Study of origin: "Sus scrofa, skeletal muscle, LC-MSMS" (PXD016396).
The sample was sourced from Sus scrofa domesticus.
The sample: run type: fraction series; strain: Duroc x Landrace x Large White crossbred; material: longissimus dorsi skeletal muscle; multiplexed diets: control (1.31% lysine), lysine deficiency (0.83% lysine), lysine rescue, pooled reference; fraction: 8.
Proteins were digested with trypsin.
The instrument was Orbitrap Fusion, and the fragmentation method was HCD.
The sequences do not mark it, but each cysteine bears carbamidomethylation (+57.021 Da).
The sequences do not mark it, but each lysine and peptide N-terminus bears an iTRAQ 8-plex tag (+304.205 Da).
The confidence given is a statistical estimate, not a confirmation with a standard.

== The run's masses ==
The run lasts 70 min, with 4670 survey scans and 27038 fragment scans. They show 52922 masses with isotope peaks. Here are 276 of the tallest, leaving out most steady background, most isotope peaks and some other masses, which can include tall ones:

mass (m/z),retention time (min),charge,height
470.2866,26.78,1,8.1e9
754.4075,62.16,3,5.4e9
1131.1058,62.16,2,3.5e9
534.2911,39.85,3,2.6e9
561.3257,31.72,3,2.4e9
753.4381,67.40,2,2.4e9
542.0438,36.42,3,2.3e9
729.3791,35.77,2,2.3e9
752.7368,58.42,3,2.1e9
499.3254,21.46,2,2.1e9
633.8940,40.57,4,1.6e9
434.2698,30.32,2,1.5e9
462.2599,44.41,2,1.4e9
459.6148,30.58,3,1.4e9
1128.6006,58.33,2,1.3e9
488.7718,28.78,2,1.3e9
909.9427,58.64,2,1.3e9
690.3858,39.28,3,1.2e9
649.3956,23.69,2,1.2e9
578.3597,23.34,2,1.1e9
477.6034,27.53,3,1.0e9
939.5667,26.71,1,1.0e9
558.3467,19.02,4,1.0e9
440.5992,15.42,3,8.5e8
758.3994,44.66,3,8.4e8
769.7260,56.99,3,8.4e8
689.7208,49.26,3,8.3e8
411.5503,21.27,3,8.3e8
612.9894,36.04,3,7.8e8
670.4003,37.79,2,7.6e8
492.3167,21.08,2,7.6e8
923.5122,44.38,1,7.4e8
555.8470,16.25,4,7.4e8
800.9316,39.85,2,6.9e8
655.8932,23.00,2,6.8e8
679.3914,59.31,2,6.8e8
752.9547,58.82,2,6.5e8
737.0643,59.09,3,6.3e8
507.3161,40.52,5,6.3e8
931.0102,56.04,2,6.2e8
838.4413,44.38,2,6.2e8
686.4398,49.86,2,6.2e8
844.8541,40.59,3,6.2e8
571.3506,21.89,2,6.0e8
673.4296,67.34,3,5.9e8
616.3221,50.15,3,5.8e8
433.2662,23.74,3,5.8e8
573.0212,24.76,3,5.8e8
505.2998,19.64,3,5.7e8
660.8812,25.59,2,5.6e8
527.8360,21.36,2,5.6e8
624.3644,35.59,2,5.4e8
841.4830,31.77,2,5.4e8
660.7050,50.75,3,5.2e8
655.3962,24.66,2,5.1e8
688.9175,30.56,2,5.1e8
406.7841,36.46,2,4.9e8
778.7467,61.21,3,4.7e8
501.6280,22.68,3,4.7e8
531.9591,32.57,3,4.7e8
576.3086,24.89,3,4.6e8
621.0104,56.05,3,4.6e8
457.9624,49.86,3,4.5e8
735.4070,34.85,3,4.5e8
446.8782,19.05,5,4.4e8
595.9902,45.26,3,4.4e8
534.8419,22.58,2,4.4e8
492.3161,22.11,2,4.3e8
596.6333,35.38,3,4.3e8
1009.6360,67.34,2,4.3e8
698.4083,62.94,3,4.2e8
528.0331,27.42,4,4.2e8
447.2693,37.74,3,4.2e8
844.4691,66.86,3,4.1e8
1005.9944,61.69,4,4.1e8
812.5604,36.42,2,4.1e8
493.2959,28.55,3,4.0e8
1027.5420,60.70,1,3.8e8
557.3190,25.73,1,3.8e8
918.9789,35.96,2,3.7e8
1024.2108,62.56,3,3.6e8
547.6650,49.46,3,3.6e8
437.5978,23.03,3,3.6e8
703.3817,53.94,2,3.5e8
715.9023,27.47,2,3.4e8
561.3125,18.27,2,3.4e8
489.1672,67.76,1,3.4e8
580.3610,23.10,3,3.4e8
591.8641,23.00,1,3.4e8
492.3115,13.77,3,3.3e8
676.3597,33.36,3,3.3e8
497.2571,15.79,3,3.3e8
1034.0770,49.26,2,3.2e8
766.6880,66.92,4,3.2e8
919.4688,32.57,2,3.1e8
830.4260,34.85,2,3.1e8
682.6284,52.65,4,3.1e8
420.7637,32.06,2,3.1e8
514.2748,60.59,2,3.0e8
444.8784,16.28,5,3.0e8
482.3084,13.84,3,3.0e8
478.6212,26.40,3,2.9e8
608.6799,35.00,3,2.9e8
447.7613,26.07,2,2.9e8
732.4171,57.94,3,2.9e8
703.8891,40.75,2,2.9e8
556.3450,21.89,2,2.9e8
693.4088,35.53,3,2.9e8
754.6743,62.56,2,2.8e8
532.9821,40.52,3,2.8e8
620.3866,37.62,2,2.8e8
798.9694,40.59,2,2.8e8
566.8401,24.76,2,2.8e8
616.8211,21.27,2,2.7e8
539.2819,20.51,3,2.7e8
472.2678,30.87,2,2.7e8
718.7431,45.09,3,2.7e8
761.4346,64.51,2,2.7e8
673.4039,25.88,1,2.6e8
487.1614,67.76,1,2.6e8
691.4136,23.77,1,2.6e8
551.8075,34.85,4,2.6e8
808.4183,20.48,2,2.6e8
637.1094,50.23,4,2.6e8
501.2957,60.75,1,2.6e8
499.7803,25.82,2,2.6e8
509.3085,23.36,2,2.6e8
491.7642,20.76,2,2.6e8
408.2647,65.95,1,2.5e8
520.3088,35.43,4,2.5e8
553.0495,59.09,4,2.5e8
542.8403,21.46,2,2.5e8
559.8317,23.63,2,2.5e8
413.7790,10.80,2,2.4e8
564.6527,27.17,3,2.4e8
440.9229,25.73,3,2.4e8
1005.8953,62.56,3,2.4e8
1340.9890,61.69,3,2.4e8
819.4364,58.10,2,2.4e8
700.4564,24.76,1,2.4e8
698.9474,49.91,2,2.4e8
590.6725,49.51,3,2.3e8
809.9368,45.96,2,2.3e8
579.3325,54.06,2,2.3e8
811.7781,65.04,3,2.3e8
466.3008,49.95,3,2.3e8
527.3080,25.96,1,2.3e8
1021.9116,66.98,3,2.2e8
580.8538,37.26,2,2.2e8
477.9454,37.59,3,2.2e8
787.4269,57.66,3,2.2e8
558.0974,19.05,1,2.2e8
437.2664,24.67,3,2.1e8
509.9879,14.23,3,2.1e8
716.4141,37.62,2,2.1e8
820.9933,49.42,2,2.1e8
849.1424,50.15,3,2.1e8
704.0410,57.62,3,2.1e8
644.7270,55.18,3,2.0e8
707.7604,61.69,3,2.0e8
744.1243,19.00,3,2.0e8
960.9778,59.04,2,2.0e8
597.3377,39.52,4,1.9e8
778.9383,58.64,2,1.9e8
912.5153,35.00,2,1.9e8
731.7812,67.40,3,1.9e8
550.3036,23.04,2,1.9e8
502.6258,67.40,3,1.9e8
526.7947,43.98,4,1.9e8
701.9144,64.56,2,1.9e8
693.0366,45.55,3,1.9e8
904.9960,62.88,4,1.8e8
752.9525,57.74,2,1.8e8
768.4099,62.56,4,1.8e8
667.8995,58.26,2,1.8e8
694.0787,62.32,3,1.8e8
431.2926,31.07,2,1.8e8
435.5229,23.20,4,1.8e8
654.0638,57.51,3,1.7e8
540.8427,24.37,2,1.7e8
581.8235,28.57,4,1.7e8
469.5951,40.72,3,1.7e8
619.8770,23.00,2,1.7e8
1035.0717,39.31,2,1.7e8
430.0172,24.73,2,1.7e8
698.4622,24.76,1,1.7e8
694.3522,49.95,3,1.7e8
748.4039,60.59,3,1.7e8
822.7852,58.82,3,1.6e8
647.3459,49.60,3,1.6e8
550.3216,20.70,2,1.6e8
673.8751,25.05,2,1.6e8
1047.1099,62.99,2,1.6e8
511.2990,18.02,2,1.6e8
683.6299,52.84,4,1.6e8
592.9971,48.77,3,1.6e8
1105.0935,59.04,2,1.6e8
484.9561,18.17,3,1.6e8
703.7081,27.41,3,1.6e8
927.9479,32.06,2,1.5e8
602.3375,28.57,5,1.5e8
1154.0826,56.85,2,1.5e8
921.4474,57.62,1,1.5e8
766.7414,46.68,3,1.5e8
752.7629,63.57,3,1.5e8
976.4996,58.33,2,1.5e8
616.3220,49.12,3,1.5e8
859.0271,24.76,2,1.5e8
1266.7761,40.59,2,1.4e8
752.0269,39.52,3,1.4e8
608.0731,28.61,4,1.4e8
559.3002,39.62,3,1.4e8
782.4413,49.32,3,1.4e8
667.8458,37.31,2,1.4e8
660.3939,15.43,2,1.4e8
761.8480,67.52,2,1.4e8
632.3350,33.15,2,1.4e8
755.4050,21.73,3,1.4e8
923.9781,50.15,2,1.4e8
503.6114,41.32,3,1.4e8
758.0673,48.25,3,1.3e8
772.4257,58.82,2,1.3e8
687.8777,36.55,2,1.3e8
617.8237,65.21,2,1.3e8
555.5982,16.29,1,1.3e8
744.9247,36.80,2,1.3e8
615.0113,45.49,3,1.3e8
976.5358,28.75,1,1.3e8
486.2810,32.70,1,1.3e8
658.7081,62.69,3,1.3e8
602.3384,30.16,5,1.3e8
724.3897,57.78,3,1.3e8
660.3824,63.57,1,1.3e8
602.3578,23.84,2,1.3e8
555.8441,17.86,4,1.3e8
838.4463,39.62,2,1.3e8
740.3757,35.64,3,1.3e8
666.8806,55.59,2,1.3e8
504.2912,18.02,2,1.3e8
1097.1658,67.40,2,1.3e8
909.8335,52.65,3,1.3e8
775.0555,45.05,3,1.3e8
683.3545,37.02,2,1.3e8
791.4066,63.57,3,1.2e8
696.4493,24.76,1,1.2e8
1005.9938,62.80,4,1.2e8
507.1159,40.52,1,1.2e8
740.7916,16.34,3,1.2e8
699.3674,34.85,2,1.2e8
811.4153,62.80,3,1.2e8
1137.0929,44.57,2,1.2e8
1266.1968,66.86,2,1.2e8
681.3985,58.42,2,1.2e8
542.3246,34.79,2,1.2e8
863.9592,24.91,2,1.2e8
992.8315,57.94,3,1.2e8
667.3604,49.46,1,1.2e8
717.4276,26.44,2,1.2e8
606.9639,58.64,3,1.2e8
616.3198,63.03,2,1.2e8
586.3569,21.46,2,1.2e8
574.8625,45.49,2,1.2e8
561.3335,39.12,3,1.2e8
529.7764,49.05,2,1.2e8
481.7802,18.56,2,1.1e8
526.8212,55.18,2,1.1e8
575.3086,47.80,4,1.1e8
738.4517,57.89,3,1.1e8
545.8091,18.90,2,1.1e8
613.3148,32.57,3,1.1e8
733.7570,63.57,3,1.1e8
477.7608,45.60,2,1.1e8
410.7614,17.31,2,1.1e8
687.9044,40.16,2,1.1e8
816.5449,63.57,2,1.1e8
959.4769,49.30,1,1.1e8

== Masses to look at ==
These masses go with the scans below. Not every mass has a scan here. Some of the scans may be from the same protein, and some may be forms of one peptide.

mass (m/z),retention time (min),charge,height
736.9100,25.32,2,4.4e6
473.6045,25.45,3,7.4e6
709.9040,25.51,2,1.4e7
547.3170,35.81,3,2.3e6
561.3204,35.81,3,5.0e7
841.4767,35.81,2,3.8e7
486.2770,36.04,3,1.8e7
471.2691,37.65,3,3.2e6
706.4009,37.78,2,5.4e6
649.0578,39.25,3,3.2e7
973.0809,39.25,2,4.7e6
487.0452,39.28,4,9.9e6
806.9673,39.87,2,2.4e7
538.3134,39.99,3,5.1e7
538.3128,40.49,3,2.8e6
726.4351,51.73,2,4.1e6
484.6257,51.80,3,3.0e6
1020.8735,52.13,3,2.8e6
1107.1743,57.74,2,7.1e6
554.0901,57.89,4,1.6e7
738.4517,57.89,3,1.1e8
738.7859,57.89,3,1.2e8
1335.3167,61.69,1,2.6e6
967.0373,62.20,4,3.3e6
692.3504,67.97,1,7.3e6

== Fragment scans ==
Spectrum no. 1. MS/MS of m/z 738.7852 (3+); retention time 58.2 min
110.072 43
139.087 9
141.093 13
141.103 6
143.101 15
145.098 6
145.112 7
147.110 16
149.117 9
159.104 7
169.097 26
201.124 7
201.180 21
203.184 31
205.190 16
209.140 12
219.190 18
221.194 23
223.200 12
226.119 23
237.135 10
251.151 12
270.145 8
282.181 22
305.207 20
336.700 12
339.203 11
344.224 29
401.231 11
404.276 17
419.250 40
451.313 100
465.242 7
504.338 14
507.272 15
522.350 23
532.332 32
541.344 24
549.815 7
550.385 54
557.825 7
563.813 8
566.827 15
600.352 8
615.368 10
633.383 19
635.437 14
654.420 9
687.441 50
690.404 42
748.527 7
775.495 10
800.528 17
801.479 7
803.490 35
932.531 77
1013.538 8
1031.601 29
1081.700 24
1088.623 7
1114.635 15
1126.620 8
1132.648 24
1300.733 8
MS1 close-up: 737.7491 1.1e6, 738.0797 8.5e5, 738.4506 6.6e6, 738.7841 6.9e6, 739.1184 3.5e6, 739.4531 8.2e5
Suggested sequence: NLTGLEVTPALLHVK at M+1 - very high
From: SH3 domain-containing protein (A0A8D1MNM1)
Annotation: 110.072 H immonium, 141.103 PA-CO internal, 169.097 PA internal, 209.140 HV-CO internal, 237.135 HV internal, 251.151 LH internal, 270.145 TPA internal, 282.181 PAL internal, 344.224 y3²⁺, 419.250 b1, 451.313 y1, 504.338 a2, 532.332 b2, 550.385 y2, 615.368 b3-H2O, 633.383 b3, 687.441 y3, 690.404 b4, 775.495 a5, 800.528 y4, 803.490 b5, 932.531 b6, 1031.601 b7, 1081.700 y7, 1114.635 b8-H2O, 1132.648 b8, 1300.733 b10

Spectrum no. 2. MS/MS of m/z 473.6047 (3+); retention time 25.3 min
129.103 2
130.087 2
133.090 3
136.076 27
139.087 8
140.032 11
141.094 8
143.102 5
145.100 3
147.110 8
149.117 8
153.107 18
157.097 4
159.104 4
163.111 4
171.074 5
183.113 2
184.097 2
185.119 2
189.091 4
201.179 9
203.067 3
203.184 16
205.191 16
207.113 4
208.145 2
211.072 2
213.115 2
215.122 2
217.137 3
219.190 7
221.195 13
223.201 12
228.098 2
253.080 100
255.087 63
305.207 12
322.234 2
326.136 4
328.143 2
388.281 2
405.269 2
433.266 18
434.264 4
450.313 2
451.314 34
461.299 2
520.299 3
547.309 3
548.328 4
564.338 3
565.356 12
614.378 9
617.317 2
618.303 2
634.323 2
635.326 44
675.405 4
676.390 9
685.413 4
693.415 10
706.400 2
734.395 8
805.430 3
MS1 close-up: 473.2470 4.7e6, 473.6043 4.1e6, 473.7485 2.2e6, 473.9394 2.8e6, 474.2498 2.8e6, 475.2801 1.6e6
Suggested sequence: QSDVAYK - very high
From: SH3 domain-containing protein (A0A8D1MNM1)
Annotation: 136.076 Y immonium, 405.269 a1, 433.266 b1, 451.314 y1, 520.299 b2, 614.378 y2, 617.317 b3-H2O, 618.303 b3-NH3, 635.326 b3, 685.413 y3, 706.400 a4, 734.395 b4, 805.430 b5

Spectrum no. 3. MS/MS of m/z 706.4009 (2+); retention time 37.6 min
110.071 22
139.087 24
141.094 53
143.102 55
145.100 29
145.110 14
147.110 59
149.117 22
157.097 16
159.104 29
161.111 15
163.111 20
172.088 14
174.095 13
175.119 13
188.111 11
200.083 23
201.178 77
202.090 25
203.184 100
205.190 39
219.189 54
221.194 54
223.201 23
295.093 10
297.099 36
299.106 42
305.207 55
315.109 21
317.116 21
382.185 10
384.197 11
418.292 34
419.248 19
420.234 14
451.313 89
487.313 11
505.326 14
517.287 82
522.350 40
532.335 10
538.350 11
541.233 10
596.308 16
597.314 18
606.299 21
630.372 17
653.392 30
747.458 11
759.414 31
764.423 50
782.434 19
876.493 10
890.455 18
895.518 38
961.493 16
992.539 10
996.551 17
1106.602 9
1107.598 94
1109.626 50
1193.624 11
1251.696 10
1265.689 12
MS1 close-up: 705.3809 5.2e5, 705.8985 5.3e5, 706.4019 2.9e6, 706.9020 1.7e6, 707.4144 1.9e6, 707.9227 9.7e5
Suggested sequence: PDIEMAK - very high
From: SH3 domain-containing protein (A0A8D1MNM1)
Annotation: 451.313 y1, 505.326 y2-NH3, 517.287 b2, 522.350 y2, 630.372 b3, 653.392 y3, 759.414 b4, 764.423 y4-H2O, 782.434 y4, 890.455 b5, 895.518 y5, 961.493 b6, 992.539 y6-H2O

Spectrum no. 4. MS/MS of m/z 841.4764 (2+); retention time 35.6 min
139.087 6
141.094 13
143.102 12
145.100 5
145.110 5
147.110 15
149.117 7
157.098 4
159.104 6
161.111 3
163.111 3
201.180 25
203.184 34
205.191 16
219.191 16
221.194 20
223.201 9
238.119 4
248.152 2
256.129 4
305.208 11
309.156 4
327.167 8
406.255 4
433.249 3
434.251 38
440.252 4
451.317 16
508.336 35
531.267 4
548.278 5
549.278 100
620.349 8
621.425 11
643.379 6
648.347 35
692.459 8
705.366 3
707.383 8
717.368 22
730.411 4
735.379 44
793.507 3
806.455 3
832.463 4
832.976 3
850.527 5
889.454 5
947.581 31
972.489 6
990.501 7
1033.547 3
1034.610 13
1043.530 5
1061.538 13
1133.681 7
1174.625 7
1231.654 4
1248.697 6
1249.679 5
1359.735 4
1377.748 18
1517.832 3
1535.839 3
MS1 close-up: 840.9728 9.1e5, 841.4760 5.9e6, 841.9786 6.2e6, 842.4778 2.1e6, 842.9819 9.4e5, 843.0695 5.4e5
Suggested sequence: EDVSPGTAIGK - very high
From: SH3 domain-containing protein (A0A8D1MNM1)
Annotation: 238.119 PGT-H2O internal, 256.129 PGT internal, 327.167 PGTA internal, 406.255 a1, 434.251 b1, 440.252 PGTAI internal, 451.317 y1, 508.336 y2, 531.267 b2-H2O, 549.278 b2, 620.349 a3, 621.425 y3, 648.347 b3, 692.459 y4, 707.383 a4, 717.368 b4-H2O, 735.379 b4, 793.507 y5, 850.527 y6, 889.454 b6, 947.581 y7, 972.489 b7-H2O, 990.501 b7, 1033.547 a8, 1034.610 y8, 1043.530 b8-H2O, 1061.538 b8, 1133.681 y9, 1174.625 b9, 1231.654 b10, 1248.697 y10

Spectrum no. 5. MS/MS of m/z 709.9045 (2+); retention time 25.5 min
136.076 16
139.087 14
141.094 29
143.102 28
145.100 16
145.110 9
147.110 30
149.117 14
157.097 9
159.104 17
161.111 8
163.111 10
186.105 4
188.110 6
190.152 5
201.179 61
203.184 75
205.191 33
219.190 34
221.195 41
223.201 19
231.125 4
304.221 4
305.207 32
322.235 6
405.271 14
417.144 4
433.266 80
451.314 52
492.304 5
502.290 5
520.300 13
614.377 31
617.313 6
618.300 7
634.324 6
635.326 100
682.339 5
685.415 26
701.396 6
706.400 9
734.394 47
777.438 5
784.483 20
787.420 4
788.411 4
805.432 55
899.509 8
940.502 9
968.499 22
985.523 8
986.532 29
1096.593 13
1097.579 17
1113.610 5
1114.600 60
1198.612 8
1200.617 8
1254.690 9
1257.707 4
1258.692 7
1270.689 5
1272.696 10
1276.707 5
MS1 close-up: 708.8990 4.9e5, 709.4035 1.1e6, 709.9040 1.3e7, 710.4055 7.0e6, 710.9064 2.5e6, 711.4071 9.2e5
Same neutral mass as scan 2, at another charge and at about the same time. Shared peaks include scan 2's b1, b2, b3, b4, b5, y1, y2 and y3.
Suggested sequence: QSDVAYK - very high
From: SH3 domain-containing protein (A0A8D1MNM1)
Annotation: 136.076 Y immonium, 405.271 a1, 433.266 b1, 451.314 y1, 492.304 a2, 502.290 b2-H2O, 520.300 b2, 614.377 y2, 617.313 b3-H2O, 618.300 b3-NH3, 635.326 b3, 685.415 y3, 701.396 precursor-NH3²⁺, 706.400 a4, 734.394 b4, 777.438 a5, 784.483 y4, 787.420 b5-H2O, 788.411 b5-NH3, 805.432 b5, 899.509 y5, 940.502 a6, 968.499 b6, 986.532 y6

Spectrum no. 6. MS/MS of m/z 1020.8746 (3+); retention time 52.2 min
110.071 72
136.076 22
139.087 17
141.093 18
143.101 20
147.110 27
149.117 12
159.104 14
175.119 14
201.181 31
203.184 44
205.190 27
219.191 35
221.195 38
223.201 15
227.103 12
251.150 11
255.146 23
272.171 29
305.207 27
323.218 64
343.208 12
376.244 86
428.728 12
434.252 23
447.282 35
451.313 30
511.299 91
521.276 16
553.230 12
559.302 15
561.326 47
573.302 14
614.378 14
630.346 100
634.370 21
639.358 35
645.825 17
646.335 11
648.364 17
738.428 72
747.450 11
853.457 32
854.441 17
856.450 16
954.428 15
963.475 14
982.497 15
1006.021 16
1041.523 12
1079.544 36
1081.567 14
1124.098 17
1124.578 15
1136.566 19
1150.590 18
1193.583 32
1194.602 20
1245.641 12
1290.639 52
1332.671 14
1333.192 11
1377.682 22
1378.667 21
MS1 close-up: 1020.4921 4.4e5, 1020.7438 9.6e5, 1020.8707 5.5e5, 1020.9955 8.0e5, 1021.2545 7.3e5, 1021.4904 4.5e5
Suggested sequence: ESLIM[Oxidation]NHVLNTSHLASSYQYK at M+1 - low; ESLIM[Oxidation]N[Deamidated]HVLNTSHLASSYQYK - very low
From: SH3 domain-containing protein (A0A8D1MNM1), if the peptide is right
Annotation (top candidate): 110.071 H immonium, 136.076 Y immonium, 434.252 b1, 451.313 y1, 521.276 b2, 573.302 b7²⁺, 614.378 y2, 634.370 b3, 747.450 b4, 982.497 b15-NH3²⁺, 1079.544 y6, 1150.590 y7

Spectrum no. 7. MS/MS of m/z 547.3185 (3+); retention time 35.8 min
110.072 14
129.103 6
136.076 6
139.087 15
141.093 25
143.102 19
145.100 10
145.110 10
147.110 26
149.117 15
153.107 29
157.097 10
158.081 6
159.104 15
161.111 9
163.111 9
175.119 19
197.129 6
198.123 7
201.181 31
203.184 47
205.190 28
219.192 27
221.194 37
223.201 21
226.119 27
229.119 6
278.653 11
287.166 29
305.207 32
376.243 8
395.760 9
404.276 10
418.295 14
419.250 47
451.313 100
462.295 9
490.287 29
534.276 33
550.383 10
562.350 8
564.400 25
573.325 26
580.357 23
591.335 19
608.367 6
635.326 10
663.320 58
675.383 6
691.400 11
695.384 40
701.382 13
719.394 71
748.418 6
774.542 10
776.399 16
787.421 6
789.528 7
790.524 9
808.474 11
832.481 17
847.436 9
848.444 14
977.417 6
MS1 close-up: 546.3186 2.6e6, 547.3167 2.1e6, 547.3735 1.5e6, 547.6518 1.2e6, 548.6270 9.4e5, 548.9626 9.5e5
Suggested sequence: NATQILN[Deamidated]EK - high
From: SH3 domain-containing protein (A0A8D1MNM1)
Annotation: 419.250 b1, 451.313 y1, 462.295 a2, 490.287 b2, 562.350 y2-H2O, 573.325 b3-H2O, 580.357 y2, 591.335 b3, 691.400 a4, 695.384 y3, 701.382 b4-H2O, 719.394 b4, 808.474 y4, 832.481 b5

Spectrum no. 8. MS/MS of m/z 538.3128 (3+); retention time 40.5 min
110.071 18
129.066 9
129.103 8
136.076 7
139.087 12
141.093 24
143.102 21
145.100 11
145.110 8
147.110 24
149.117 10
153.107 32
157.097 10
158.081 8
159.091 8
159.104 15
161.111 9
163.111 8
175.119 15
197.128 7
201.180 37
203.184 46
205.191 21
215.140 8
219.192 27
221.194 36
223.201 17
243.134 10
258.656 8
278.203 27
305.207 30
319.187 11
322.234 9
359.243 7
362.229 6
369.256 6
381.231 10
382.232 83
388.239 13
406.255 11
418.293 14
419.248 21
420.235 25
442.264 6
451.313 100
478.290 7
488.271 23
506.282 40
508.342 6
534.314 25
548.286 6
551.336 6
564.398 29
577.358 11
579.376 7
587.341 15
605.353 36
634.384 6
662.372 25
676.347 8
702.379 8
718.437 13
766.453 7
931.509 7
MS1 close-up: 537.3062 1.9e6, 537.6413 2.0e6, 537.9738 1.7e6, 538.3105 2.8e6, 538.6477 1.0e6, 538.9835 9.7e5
Suggested sequence: NSVIESDLK - very high
From: SH3 domain-containing protein (A0A8D1MNM1)
Annotation: 305.207 cleaved tag, 419.248 b1, 451.313 y1, 478.290 a2, 488.271 b2-H2O, 506.282 b2, 564.398 y2, 577.358 a3, 587.341 b3-H2O, 605.353 b3, 718.437 b4, 766.453 y4

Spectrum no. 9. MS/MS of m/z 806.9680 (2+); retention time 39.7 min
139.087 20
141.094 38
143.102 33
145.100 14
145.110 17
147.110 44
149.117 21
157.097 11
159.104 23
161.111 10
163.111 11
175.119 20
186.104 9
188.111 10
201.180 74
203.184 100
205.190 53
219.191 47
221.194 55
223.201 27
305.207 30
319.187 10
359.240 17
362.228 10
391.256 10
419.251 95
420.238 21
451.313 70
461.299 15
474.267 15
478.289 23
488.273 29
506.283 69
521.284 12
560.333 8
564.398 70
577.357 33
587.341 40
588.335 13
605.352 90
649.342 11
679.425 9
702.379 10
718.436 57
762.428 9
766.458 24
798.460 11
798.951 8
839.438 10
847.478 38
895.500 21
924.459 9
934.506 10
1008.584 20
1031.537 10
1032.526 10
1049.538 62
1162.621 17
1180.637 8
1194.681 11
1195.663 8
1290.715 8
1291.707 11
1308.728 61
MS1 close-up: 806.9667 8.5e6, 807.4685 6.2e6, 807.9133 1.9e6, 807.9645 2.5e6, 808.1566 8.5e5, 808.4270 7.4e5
Same neutral mass as scan 8, in a different charge state. The peaks in common include that scan's b1, b2, b3, b4, y1, y2 and y4.
Suggested sequence: NSVIESDLK - very high
From: SH3 domain-containing protein (A0A8D1MNM1)
Annotation: 391.256 a1, 419.251 b1, 451.313 y1, 478.289 a2, 488.273 b2-H2O, 506.283 b2, 564.398 y2, 577.357 a3, 587.341 b3-H2O, 605.352 b3, 679.425 y3, 718.436 b4, 766.458 y4, 798.460 precursor-NH3²⁺, 847.478 b5, 895.500 y5, 934.506 b6, 1008.584 y6, 1031.537 b7-H2O, 1049.538 b7, 1162.621 b8, 1194.681 y8

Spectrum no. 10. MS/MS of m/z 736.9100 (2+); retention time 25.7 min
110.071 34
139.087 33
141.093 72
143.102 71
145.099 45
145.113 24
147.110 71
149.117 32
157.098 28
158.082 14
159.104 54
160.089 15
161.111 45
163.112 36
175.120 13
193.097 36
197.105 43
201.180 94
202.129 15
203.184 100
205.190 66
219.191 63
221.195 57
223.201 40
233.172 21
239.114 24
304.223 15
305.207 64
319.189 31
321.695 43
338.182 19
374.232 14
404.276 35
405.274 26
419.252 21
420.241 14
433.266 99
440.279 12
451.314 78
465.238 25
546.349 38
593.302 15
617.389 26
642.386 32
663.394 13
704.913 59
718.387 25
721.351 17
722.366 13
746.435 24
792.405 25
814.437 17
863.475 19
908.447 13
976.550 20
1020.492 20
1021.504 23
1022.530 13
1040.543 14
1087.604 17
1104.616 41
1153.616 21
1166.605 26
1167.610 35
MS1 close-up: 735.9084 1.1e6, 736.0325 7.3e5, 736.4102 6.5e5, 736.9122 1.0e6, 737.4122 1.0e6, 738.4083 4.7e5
Suggested sequence: QLAEM[Oxidation]EK - high
From: SH3 domain-containing protein (A0A8D1MNM1)
Annotation: 305.207 cleaved tag, 405.274 a1, 433.266 b1, 451.314 y1, 546.349 b2, 617.389 b3, 663.394 y3-CH4SO, 704.913 precursor-CH4SO²⁺, 746.435 b4, 863.475 y5-CH4SO, 976.550 y6-CH4SO, 1022.530 b6, 1040.543 y6

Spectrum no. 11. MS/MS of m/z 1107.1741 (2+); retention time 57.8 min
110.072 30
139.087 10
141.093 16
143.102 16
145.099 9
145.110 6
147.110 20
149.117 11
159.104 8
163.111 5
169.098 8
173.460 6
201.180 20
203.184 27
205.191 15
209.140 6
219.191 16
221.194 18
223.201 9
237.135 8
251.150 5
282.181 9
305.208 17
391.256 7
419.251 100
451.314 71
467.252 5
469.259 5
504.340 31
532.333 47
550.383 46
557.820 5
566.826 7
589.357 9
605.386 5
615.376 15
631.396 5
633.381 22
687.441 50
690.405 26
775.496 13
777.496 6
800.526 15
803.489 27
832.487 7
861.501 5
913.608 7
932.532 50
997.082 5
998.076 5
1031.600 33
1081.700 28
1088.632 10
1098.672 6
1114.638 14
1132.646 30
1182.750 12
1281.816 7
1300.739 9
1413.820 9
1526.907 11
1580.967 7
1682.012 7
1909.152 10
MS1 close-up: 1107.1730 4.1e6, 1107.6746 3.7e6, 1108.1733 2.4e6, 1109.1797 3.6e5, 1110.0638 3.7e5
Suggested sequence: NLTGLEVTPALLHVK - very high
From: SH3 domain-containing protein (A0A8D1MNM1)
Annotation: 110.072 H immonium, 169.098 PA internal, 209.140 HV-CO internal, 237.135 HV internal, 251.150 LH internal, 282.181 PAL internal, 391.256 a1, 419.251 b1, 451.314 y1, 504.340 a2, 532.333 b2, 550.383 y2, 605.386 a3, 615.376 b3-H2O, 633.381 b3, 687.441 y3, 690.405 b4, 775.496 a5, 800.526 y4, 803.489 b5, 832.487 b13²⁺, 913.608 y5, 932.532 b6, 1031.600 b7, 1081.700 y7, 1098.672 precursor-NH3²⁺, 1114.638 b8-H2O, 1132.646 b8, 1182.750 y8, 1281.816 y9, 1300.739 b10, 1413.820 b11, 1526.907 b12, 1580.967 y12, 1682.012 y13

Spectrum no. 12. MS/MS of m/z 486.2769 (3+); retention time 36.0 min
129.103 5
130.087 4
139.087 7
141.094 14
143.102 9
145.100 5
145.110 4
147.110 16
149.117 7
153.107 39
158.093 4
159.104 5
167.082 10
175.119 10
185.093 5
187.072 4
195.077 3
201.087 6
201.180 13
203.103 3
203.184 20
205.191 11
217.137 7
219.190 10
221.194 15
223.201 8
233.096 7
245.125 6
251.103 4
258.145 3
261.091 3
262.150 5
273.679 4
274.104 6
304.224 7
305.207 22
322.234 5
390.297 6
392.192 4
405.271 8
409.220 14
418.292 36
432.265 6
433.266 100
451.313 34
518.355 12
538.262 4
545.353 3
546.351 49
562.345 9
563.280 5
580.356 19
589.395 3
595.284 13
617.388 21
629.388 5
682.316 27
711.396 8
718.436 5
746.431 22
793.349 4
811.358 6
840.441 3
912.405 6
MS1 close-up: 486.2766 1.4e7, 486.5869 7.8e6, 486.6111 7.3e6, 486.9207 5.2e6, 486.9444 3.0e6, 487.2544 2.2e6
Against scan 10, this peptide measures about 16.00 Da lighter. Shared peaks include scan 10's b1, b2, b3, b4 and y1.
Suggested sequence: QLAEMEK - very high
From: SH3 domain-containing protein (A0A8D1MNM1)
Annotation: 405.271 a1, 433.266 b1, 451.313 y1, 518.355 a2, 546.351 b2, 562.345 y2-H2O, 580.356 y2, 589.395 a3, 617.388 b3, 711.396 y3, 718.436 a4, 746.431 b4, 840.441 y4

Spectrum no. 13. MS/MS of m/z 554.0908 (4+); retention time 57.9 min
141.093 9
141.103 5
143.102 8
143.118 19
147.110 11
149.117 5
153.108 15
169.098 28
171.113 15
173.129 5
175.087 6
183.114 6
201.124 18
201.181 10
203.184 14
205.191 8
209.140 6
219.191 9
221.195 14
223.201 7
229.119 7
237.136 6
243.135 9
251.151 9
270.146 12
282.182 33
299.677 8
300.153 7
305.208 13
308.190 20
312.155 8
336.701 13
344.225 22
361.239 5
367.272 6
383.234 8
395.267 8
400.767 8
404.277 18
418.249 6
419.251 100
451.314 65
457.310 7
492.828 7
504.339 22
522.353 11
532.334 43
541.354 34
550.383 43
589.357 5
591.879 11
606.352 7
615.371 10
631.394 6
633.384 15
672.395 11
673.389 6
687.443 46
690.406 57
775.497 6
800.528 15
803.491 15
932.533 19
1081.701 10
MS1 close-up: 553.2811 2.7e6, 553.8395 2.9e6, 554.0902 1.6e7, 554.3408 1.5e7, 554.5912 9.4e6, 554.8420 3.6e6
Same neutral mass as scan 11, in a different charge state and at about the same time. Recurring here: that scan's b4, b5, b6, y1, y2, y3, y4 and y7.
Suggested sequence: NLTGLEVTPALLHVK - very high
From: SH3 domain-containing protein (A0A8D1MNM1)
Annotation: 141.103 PA-CO internal, 143.118 GL-CO internal, 169.098 PA internal, 171.113 GL internal, 173.129 VT-CO internal, 183.114 VT-H2O internal, 201.124 VT internal, 209.140 HV-CO internal, 229.119 EV internal, 237.136 HV internal, 243.135 LE internal, 251.151 LH internal, 270.146 TPA internal, 282.182 PAL internal, 300.153 GLE internal, 305.208 y5³⁺, 344.225 y3²⁺, 361.239 y7³⁺, 395.267 PALL internal, 400.767 y4²⁺, 419.251 b1, 451.314 y1, 457.310 y5²⁺, 492.828 y6²⁺, 504.339 a2, 532.334 b2, 541.354 y7²⁺, 550.383 y2, 591.879 y8²⁺, 615.371 b3-H2O, 631.394 PALLHV internal, 633.384 b3, 672.395 b4-H2O, 687.443 y3, 690.406 b4, 775.497 a5, 800.528 y4, 803.491 b5, 932.533 b6, 1081.701 y7

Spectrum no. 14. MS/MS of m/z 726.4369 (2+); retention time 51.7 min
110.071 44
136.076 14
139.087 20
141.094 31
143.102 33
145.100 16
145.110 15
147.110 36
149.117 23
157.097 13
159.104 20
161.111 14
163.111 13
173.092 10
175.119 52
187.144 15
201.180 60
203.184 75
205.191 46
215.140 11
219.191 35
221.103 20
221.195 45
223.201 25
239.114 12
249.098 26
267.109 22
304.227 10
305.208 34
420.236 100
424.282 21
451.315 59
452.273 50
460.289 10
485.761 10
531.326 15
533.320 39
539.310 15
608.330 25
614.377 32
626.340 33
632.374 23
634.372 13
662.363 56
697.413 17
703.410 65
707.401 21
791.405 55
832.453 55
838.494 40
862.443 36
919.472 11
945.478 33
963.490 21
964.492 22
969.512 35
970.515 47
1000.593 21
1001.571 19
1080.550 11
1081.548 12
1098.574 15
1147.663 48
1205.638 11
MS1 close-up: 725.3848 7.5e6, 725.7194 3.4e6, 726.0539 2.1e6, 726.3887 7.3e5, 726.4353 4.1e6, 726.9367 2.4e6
Suggested sequence: FSSVLYK - low; FSSVIYK - low
From: SH3 domain-containing protein (A0A8D1MNM1)
Annotation (top candidate): 136.076 Y immonium, 424.282 a1, 451.315 y1, 539.310 b2, 608.330 b3-H2O, 614.377 y2, 626.340 b3, 707.401 b4-H2O, 838.494 b5, 1000.593 y6

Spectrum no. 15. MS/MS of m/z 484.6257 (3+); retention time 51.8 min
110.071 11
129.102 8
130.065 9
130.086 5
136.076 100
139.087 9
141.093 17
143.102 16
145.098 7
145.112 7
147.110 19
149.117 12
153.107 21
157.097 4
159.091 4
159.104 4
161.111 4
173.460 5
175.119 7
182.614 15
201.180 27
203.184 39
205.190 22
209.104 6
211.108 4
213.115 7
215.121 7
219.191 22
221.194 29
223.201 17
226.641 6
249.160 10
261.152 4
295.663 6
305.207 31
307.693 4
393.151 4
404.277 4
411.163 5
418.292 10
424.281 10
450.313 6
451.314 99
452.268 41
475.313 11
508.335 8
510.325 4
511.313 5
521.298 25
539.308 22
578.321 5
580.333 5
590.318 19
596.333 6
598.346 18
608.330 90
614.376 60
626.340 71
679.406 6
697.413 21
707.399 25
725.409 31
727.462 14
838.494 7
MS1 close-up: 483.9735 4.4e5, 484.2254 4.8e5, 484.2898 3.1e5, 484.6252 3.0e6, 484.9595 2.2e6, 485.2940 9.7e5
Suggested sequence: FSSVLYK - low; FSSVIYK - low
From: SH3 domain-containing protein (A0A8D1MNM1)
Annotation (top candidate): 136.076 Y immonium, 307.693 y2²⁺, 424.281 a1, 451.314 y1, 511.313 a2, 521.298 b2-H2O, 539.308 b2, 598.346 a3, 608.330 b3-H2O, 614.376 y2, 626.340 b3, 697.413 a4, 707.399 b4-H2O, 725.409 b4, 727.462 y3, 838.494 b5

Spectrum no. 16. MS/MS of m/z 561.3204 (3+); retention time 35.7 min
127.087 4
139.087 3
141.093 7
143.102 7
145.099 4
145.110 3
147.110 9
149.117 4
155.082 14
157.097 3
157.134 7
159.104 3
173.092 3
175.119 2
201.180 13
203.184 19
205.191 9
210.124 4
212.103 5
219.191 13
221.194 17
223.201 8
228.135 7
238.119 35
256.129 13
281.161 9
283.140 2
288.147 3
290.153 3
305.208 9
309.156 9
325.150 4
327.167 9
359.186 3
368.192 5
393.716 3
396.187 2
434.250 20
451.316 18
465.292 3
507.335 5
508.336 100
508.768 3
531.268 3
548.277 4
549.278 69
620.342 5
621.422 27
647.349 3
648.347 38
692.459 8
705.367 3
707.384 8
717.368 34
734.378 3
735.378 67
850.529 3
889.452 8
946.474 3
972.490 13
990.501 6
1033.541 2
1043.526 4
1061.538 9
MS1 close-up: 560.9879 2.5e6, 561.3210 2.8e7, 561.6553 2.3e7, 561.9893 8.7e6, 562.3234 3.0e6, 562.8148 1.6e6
Same neutral mass as scan 4, at another charge and at about the same time. Shared peaks include that scan's b6, b7, b8, y1, y2, y3, y4 and y6.
Suggested sequence: EDVSPGTAIGK - very high
From: SH3 domain-containing protein (A0A8D1MNM1)
Annotation: 127.087 PG-CO internal, 155.082 PG internal, 173.092 TA internal, 238.119 PGT-H2O internal, 256.129 PGT internal, 327.167 PGTA internal, 434.250 b1, 451.316 y1, 465.292 y7-H2O²⁺, 508.336 y2, 531.268 b2-H2O, 549.278 b2, 621.422 y3, 648.347 b3, 692.459 y4, 707.384 a4, 717.368 b4-H2O, 735.378 b4, 850.529 y6, 889.452 b6, 972.490 b7-H2O, 990.501 b7, 1033.541 a8, 1043.526 b8-H2O, 1061.538 b8

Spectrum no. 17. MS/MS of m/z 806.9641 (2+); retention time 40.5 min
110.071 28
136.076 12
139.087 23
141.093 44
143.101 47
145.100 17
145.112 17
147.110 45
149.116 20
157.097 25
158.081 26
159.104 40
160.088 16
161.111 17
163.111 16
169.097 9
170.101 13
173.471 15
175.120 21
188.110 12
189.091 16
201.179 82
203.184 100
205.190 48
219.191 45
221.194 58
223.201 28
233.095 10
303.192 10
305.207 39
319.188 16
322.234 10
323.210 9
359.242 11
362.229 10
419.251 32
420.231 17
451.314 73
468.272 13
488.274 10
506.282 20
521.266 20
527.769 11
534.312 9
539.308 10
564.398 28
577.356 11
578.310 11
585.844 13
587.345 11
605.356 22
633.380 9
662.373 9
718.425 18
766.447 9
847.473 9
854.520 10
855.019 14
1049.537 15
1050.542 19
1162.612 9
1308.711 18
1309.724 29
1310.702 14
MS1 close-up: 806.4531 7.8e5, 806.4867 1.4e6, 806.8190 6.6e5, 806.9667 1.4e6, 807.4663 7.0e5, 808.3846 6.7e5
The same neutral mass as scan 8, in a different charge state and at about the same time. Shared peaks include that scan's b1, b2, b3, b4, y1, y2 and y4.
Suggested sequence: NSVIESDLK - very high
From: SH3 domain-containing protein (A0A8D1MNM1)
Annotation: 305.207 cleaved tag, 419.251 b1, 451.314 y1, 488.274 b2-H2O, 506.282 b2, 564.398 y2, 577.356 a3, 587.345 b3-H2O, 605.356 b3, 718.425 b4, 766.447 y4, 847.473 b5, 1049.537 b7, 1050.542 b7 13C, 1162.612 b8

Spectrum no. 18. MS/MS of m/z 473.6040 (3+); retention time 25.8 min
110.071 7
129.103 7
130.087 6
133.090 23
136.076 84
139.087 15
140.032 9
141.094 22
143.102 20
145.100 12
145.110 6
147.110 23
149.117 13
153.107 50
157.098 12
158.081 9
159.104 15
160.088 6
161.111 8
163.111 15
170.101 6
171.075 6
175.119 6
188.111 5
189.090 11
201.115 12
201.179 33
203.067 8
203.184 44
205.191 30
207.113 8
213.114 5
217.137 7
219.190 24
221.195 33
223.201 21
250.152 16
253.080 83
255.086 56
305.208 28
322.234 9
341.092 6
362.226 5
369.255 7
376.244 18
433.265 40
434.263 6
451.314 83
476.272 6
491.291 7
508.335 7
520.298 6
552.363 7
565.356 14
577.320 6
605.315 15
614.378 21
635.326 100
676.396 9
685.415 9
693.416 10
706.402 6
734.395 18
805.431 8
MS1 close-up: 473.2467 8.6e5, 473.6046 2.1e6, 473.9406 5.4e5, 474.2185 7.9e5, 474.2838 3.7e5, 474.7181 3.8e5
The same precursor as scan 2 and at about the same time. Recurring here: that scan's b1, b2, b3, b4, b5, y1, y2 and y3.
Suggested sequence: QSDVAYK - very high
From: SH3 domain-containing protein (A0A8D1MNM1)
Annotation: 136.076 Y immonium, 433.265 b1, 451.314 y1, 520.298 b2, 614.378 y2, 635.326 b3, 685.415 y3, 706.402 a4, 734.395 b4, 805.431 b5

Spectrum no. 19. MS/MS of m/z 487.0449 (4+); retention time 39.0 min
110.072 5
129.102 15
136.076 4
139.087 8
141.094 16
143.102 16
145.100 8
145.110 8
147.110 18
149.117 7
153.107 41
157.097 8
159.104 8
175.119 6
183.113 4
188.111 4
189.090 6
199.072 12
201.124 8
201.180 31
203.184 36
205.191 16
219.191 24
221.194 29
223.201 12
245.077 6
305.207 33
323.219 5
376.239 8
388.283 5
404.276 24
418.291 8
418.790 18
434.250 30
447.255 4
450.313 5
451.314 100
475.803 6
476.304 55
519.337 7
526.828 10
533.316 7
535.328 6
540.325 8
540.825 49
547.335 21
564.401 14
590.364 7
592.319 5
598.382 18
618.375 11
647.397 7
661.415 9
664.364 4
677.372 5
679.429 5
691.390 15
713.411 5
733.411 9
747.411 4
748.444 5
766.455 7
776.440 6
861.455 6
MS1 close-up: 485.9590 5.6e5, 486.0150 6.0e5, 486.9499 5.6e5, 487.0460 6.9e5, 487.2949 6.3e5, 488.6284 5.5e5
Suggested sequence: VKDEVSDLK - very high
From: SH3 domain-containing protein (A0A8D1MNM1)
Annotation: 305.207 cleaved tag, 404.276 b1, 418.790 b2²⁺, 451.314 y1, 476.304 b3²⁺, 540.825 b4²⁺, 564.401 y2, 590.364 b5²⁺, 661.415 y3-H2O, 677.372 KDE internal, 679.429 y3, 691.390 b7²⁺, 748.444 y4-H2O, 766.455 y4, 776.440 KDEV internal

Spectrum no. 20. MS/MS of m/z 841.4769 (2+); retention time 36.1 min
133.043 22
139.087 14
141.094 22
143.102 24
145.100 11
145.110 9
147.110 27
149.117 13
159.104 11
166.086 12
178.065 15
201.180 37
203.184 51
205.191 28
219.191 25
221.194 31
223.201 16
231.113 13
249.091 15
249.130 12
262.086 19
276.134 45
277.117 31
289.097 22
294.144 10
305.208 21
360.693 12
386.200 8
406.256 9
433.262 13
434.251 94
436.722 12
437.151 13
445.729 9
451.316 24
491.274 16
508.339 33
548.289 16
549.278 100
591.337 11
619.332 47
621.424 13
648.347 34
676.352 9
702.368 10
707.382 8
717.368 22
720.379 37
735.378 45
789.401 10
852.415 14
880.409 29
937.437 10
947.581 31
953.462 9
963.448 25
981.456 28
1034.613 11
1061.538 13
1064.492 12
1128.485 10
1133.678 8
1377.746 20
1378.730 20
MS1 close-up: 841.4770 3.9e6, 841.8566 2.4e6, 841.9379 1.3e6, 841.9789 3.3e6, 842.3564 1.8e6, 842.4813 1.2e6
The same neutral mass as scan 16, at another charge and at about the same time. Shared peaks include that scan's b1, b2, b3, b4, b8, y1, y2 and y3.
Suggested sequence: EDVSPGTAIGK - very high
From: SH3 domain-containing protein (A0A8D1MNM1)
Annotation: 406.256 a1, 434.251 b1, 451.316 y1, 508.339 y2, 549.278 b2, 621.424 y3, 648.347 b3, 707.382 a4, 717.368 b4-H2O, 735.378 b4, 947.581 y7, 1034.613 y8, 1061.538 b8, 1133.678 y9

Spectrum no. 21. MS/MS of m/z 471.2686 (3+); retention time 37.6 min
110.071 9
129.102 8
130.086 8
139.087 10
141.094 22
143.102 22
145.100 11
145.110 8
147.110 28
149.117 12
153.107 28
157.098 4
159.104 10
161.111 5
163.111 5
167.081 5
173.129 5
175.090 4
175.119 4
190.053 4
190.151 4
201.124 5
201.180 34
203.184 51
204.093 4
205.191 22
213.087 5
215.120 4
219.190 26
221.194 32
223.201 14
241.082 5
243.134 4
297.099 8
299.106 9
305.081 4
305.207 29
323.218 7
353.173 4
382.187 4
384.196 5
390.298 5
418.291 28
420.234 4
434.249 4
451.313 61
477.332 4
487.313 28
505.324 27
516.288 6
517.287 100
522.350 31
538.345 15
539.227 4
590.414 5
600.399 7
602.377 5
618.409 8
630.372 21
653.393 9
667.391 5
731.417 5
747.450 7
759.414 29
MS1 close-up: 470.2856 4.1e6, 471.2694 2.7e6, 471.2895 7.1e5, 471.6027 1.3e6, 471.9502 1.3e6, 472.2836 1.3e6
The same neutral mass as scan 3, in a different charge state and at about the same time. The peaks in common include that scan's b2, b3, b4, y1, y2 and y3.
Suggested sequence: PDIEMAK - very high
From: SH3 domain-containing protein (A0A8D1MNM1)
Annotation: 451.313 y1, 505.324 y2-NH3, 517.287 b2, 522.350 y2, 602.377 a3, 630.372 b3, 653.393 y3, 731.417 a4, 759.414 b4

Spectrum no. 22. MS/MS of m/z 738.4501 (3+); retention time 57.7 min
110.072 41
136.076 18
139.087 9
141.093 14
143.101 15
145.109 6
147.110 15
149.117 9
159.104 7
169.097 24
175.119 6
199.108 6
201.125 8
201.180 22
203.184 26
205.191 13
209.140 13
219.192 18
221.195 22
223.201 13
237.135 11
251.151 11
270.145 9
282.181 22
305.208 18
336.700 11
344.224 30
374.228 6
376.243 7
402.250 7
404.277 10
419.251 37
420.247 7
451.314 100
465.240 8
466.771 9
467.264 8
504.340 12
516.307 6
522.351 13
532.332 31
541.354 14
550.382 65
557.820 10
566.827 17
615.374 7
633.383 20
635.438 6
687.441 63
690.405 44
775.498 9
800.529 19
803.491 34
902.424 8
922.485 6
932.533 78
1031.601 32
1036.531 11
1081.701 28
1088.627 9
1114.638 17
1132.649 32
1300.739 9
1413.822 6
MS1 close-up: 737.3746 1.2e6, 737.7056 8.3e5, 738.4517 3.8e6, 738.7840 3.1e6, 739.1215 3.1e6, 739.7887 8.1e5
The same neutral mass as scan 11, in a different charge state and at about the same time. Shared peaks include that scan's b8, b10, b11, y1, y2, y3, y4 and y7.
Suggested sequence: NLTGLEVTPALLHVK - very high
From: SH3 domain-containing protein (A0A8D1MNM1)
Annotation: 110.072 H immonium, 169.097 PA internal, 199.108 TP internal, 209.140 HV-CO internal, 237.135 HV internal, 251.151 LH internal, 270.145 TPA internal, 282.181 PAL internal, 344.224 y3²⁺, 419.251 b1, 451.314 y1, 504.340 a2, 532.332 b2, 541.354 y7²⁺, 550.382 y2, 615.374 b3-H2O, 633.383 b3, 687.441 y3, 690.405 b4, 775.498 a5, 800.529 y4, 803.491 b5, 932.533 b6, 1031.601 b7, 1081.701 y7, 1114.638 b8-H2O, 1132.649 b8, 1300.739 b10, 1413.822 b11

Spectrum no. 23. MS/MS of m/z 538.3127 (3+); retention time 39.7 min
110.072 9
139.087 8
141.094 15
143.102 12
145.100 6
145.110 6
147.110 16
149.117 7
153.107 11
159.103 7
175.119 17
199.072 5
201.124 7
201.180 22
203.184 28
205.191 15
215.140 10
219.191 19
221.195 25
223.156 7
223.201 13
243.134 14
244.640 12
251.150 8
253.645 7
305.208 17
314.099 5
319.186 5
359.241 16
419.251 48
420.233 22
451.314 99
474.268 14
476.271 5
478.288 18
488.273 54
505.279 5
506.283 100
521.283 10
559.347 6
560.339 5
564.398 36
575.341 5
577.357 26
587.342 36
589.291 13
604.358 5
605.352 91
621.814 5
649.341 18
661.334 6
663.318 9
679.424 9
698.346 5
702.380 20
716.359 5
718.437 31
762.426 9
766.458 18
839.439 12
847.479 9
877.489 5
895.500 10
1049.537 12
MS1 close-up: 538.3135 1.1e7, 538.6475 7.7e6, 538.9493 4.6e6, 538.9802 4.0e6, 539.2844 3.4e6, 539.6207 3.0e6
Same precursor as scan 8. The peaks in common include that scan's b1, b2, b3, b4, y1, y2 and y4.
Suggested sequence: NSVIESDLK - very high
From: SH3 domain-containing protein (A0A8D1MNM1)
Annotation: 215.140 IE-CO internal, 243.134 IE internal, 419.251 b1, 451.314 y1, 478.288 a2, 488.273 b2-H2O, 506.283 b2, 564.398 y2, 577.357 a3, 587.342 b3-H2O, 605.352 b3, 679.424 y3, 718.437 b4, 766.458 y4, 847.479 b5, 877.489 y5-H2O, 895.500 y5, 1049.537 b7

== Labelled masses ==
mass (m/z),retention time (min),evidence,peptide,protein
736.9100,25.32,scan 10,QLAEM[Oxidation]EK,SH3 domain-containing protein (A0A8D1MNM1)
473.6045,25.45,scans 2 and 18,QSDVAYK,SH3 domain-containing protein (A0A8D1MNM1)
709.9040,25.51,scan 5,QSDVAYK,SH3 domain-containing protein (A0A8D1MNM1)
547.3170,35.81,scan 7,NATQILN[Deamidated]EK,SH3 domain-containing protein (A0A8D1MNM1)
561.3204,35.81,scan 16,EDVSPGTAIGK,SH3 domain-containing protein (A0A8D1MNM1)
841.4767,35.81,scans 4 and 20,EDVSPGTAIGK,SH3 domain-containing protein (A0A8D1MNM1)
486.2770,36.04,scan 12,QLAEMEK,SH3 domain-containing protein (A0A8D1MNM1)
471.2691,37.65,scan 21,PDIEMAK,SH3 domain-containing protein (A0A8D1MNM1)
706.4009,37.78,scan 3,PDIEMAK,SH3 domain-containing protein (A0A8D1MNM1)
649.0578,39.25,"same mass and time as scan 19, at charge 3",VKDEVSDLK,SH3 domain-containing protein (A0A8D1MNM1)
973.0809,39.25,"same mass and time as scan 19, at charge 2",VKDEVSDLK,SH3 domain-containing protein (A0A8D1MNM1)
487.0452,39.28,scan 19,VKDEVSDLK,SH3 domain-containing protein (A0A8D1MNM1)
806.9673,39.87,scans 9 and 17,NSVIESDLK,SH3 domain-containing protein (A0A8D1MNM1)
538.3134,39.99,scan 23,NSVIESDLK,SH3 domain-containing protein (A0A8D1MNM1)
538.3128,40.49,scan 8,NSVIESDLK,SH3 domain-containing protein (A0A8D1MNM1)
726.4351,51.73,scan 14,FSSVLYK (I or L uncertain),SH3 domain-containing protein (A0A8D1MNM1)
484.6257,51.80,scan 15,FSSVLYK (I or L uncertain),SH3 domain-containing protein (A0A8D1MNM1)
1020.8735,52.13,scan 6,ESLIM[Oxidation]NHVLNTSHLASSYQYK at M+1 (uncertain),"SH3 domain-containing protein (A0A8D1MNM1), if the peptide is right"
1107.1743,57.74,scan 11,NLTGLEVTPALLHVK,SH3 domain-containing protein (A0A8D1MNM1)
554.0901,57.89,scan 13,NLTGLEVTPALLHVK,SH3 domain-containing protein (A0A8D1MNM1)
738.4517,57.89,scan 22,NLTGLEVTPALLHVK,SH3 domain-containing protein (A0A8D1MNM1)
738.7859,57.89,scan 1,NLTGLEVTPALLHVK at M+1,SH3 domain-containing protein (A0A8D1MNM1)
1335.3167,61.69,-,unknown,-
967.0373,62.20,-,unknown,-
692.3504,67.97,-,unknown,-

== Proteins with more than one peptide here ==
- Scans 1, 2, 3, 4, 5, 7, 8, 9, 10, 11, 12, 13, 14, 15, 16, 17, 18, 19, 20, 21, 22 and 23: 9 peptides of SH3 domain-containing protein (A0A8D1MNM1). These scans cover residues 5500-5508, 5605-5613, 5718-5724, 5775-5781, 5946-5960, 5998-6006, 6048-6054 and 6146-6163 of its 6666 residues. Scan 6 may belong here too.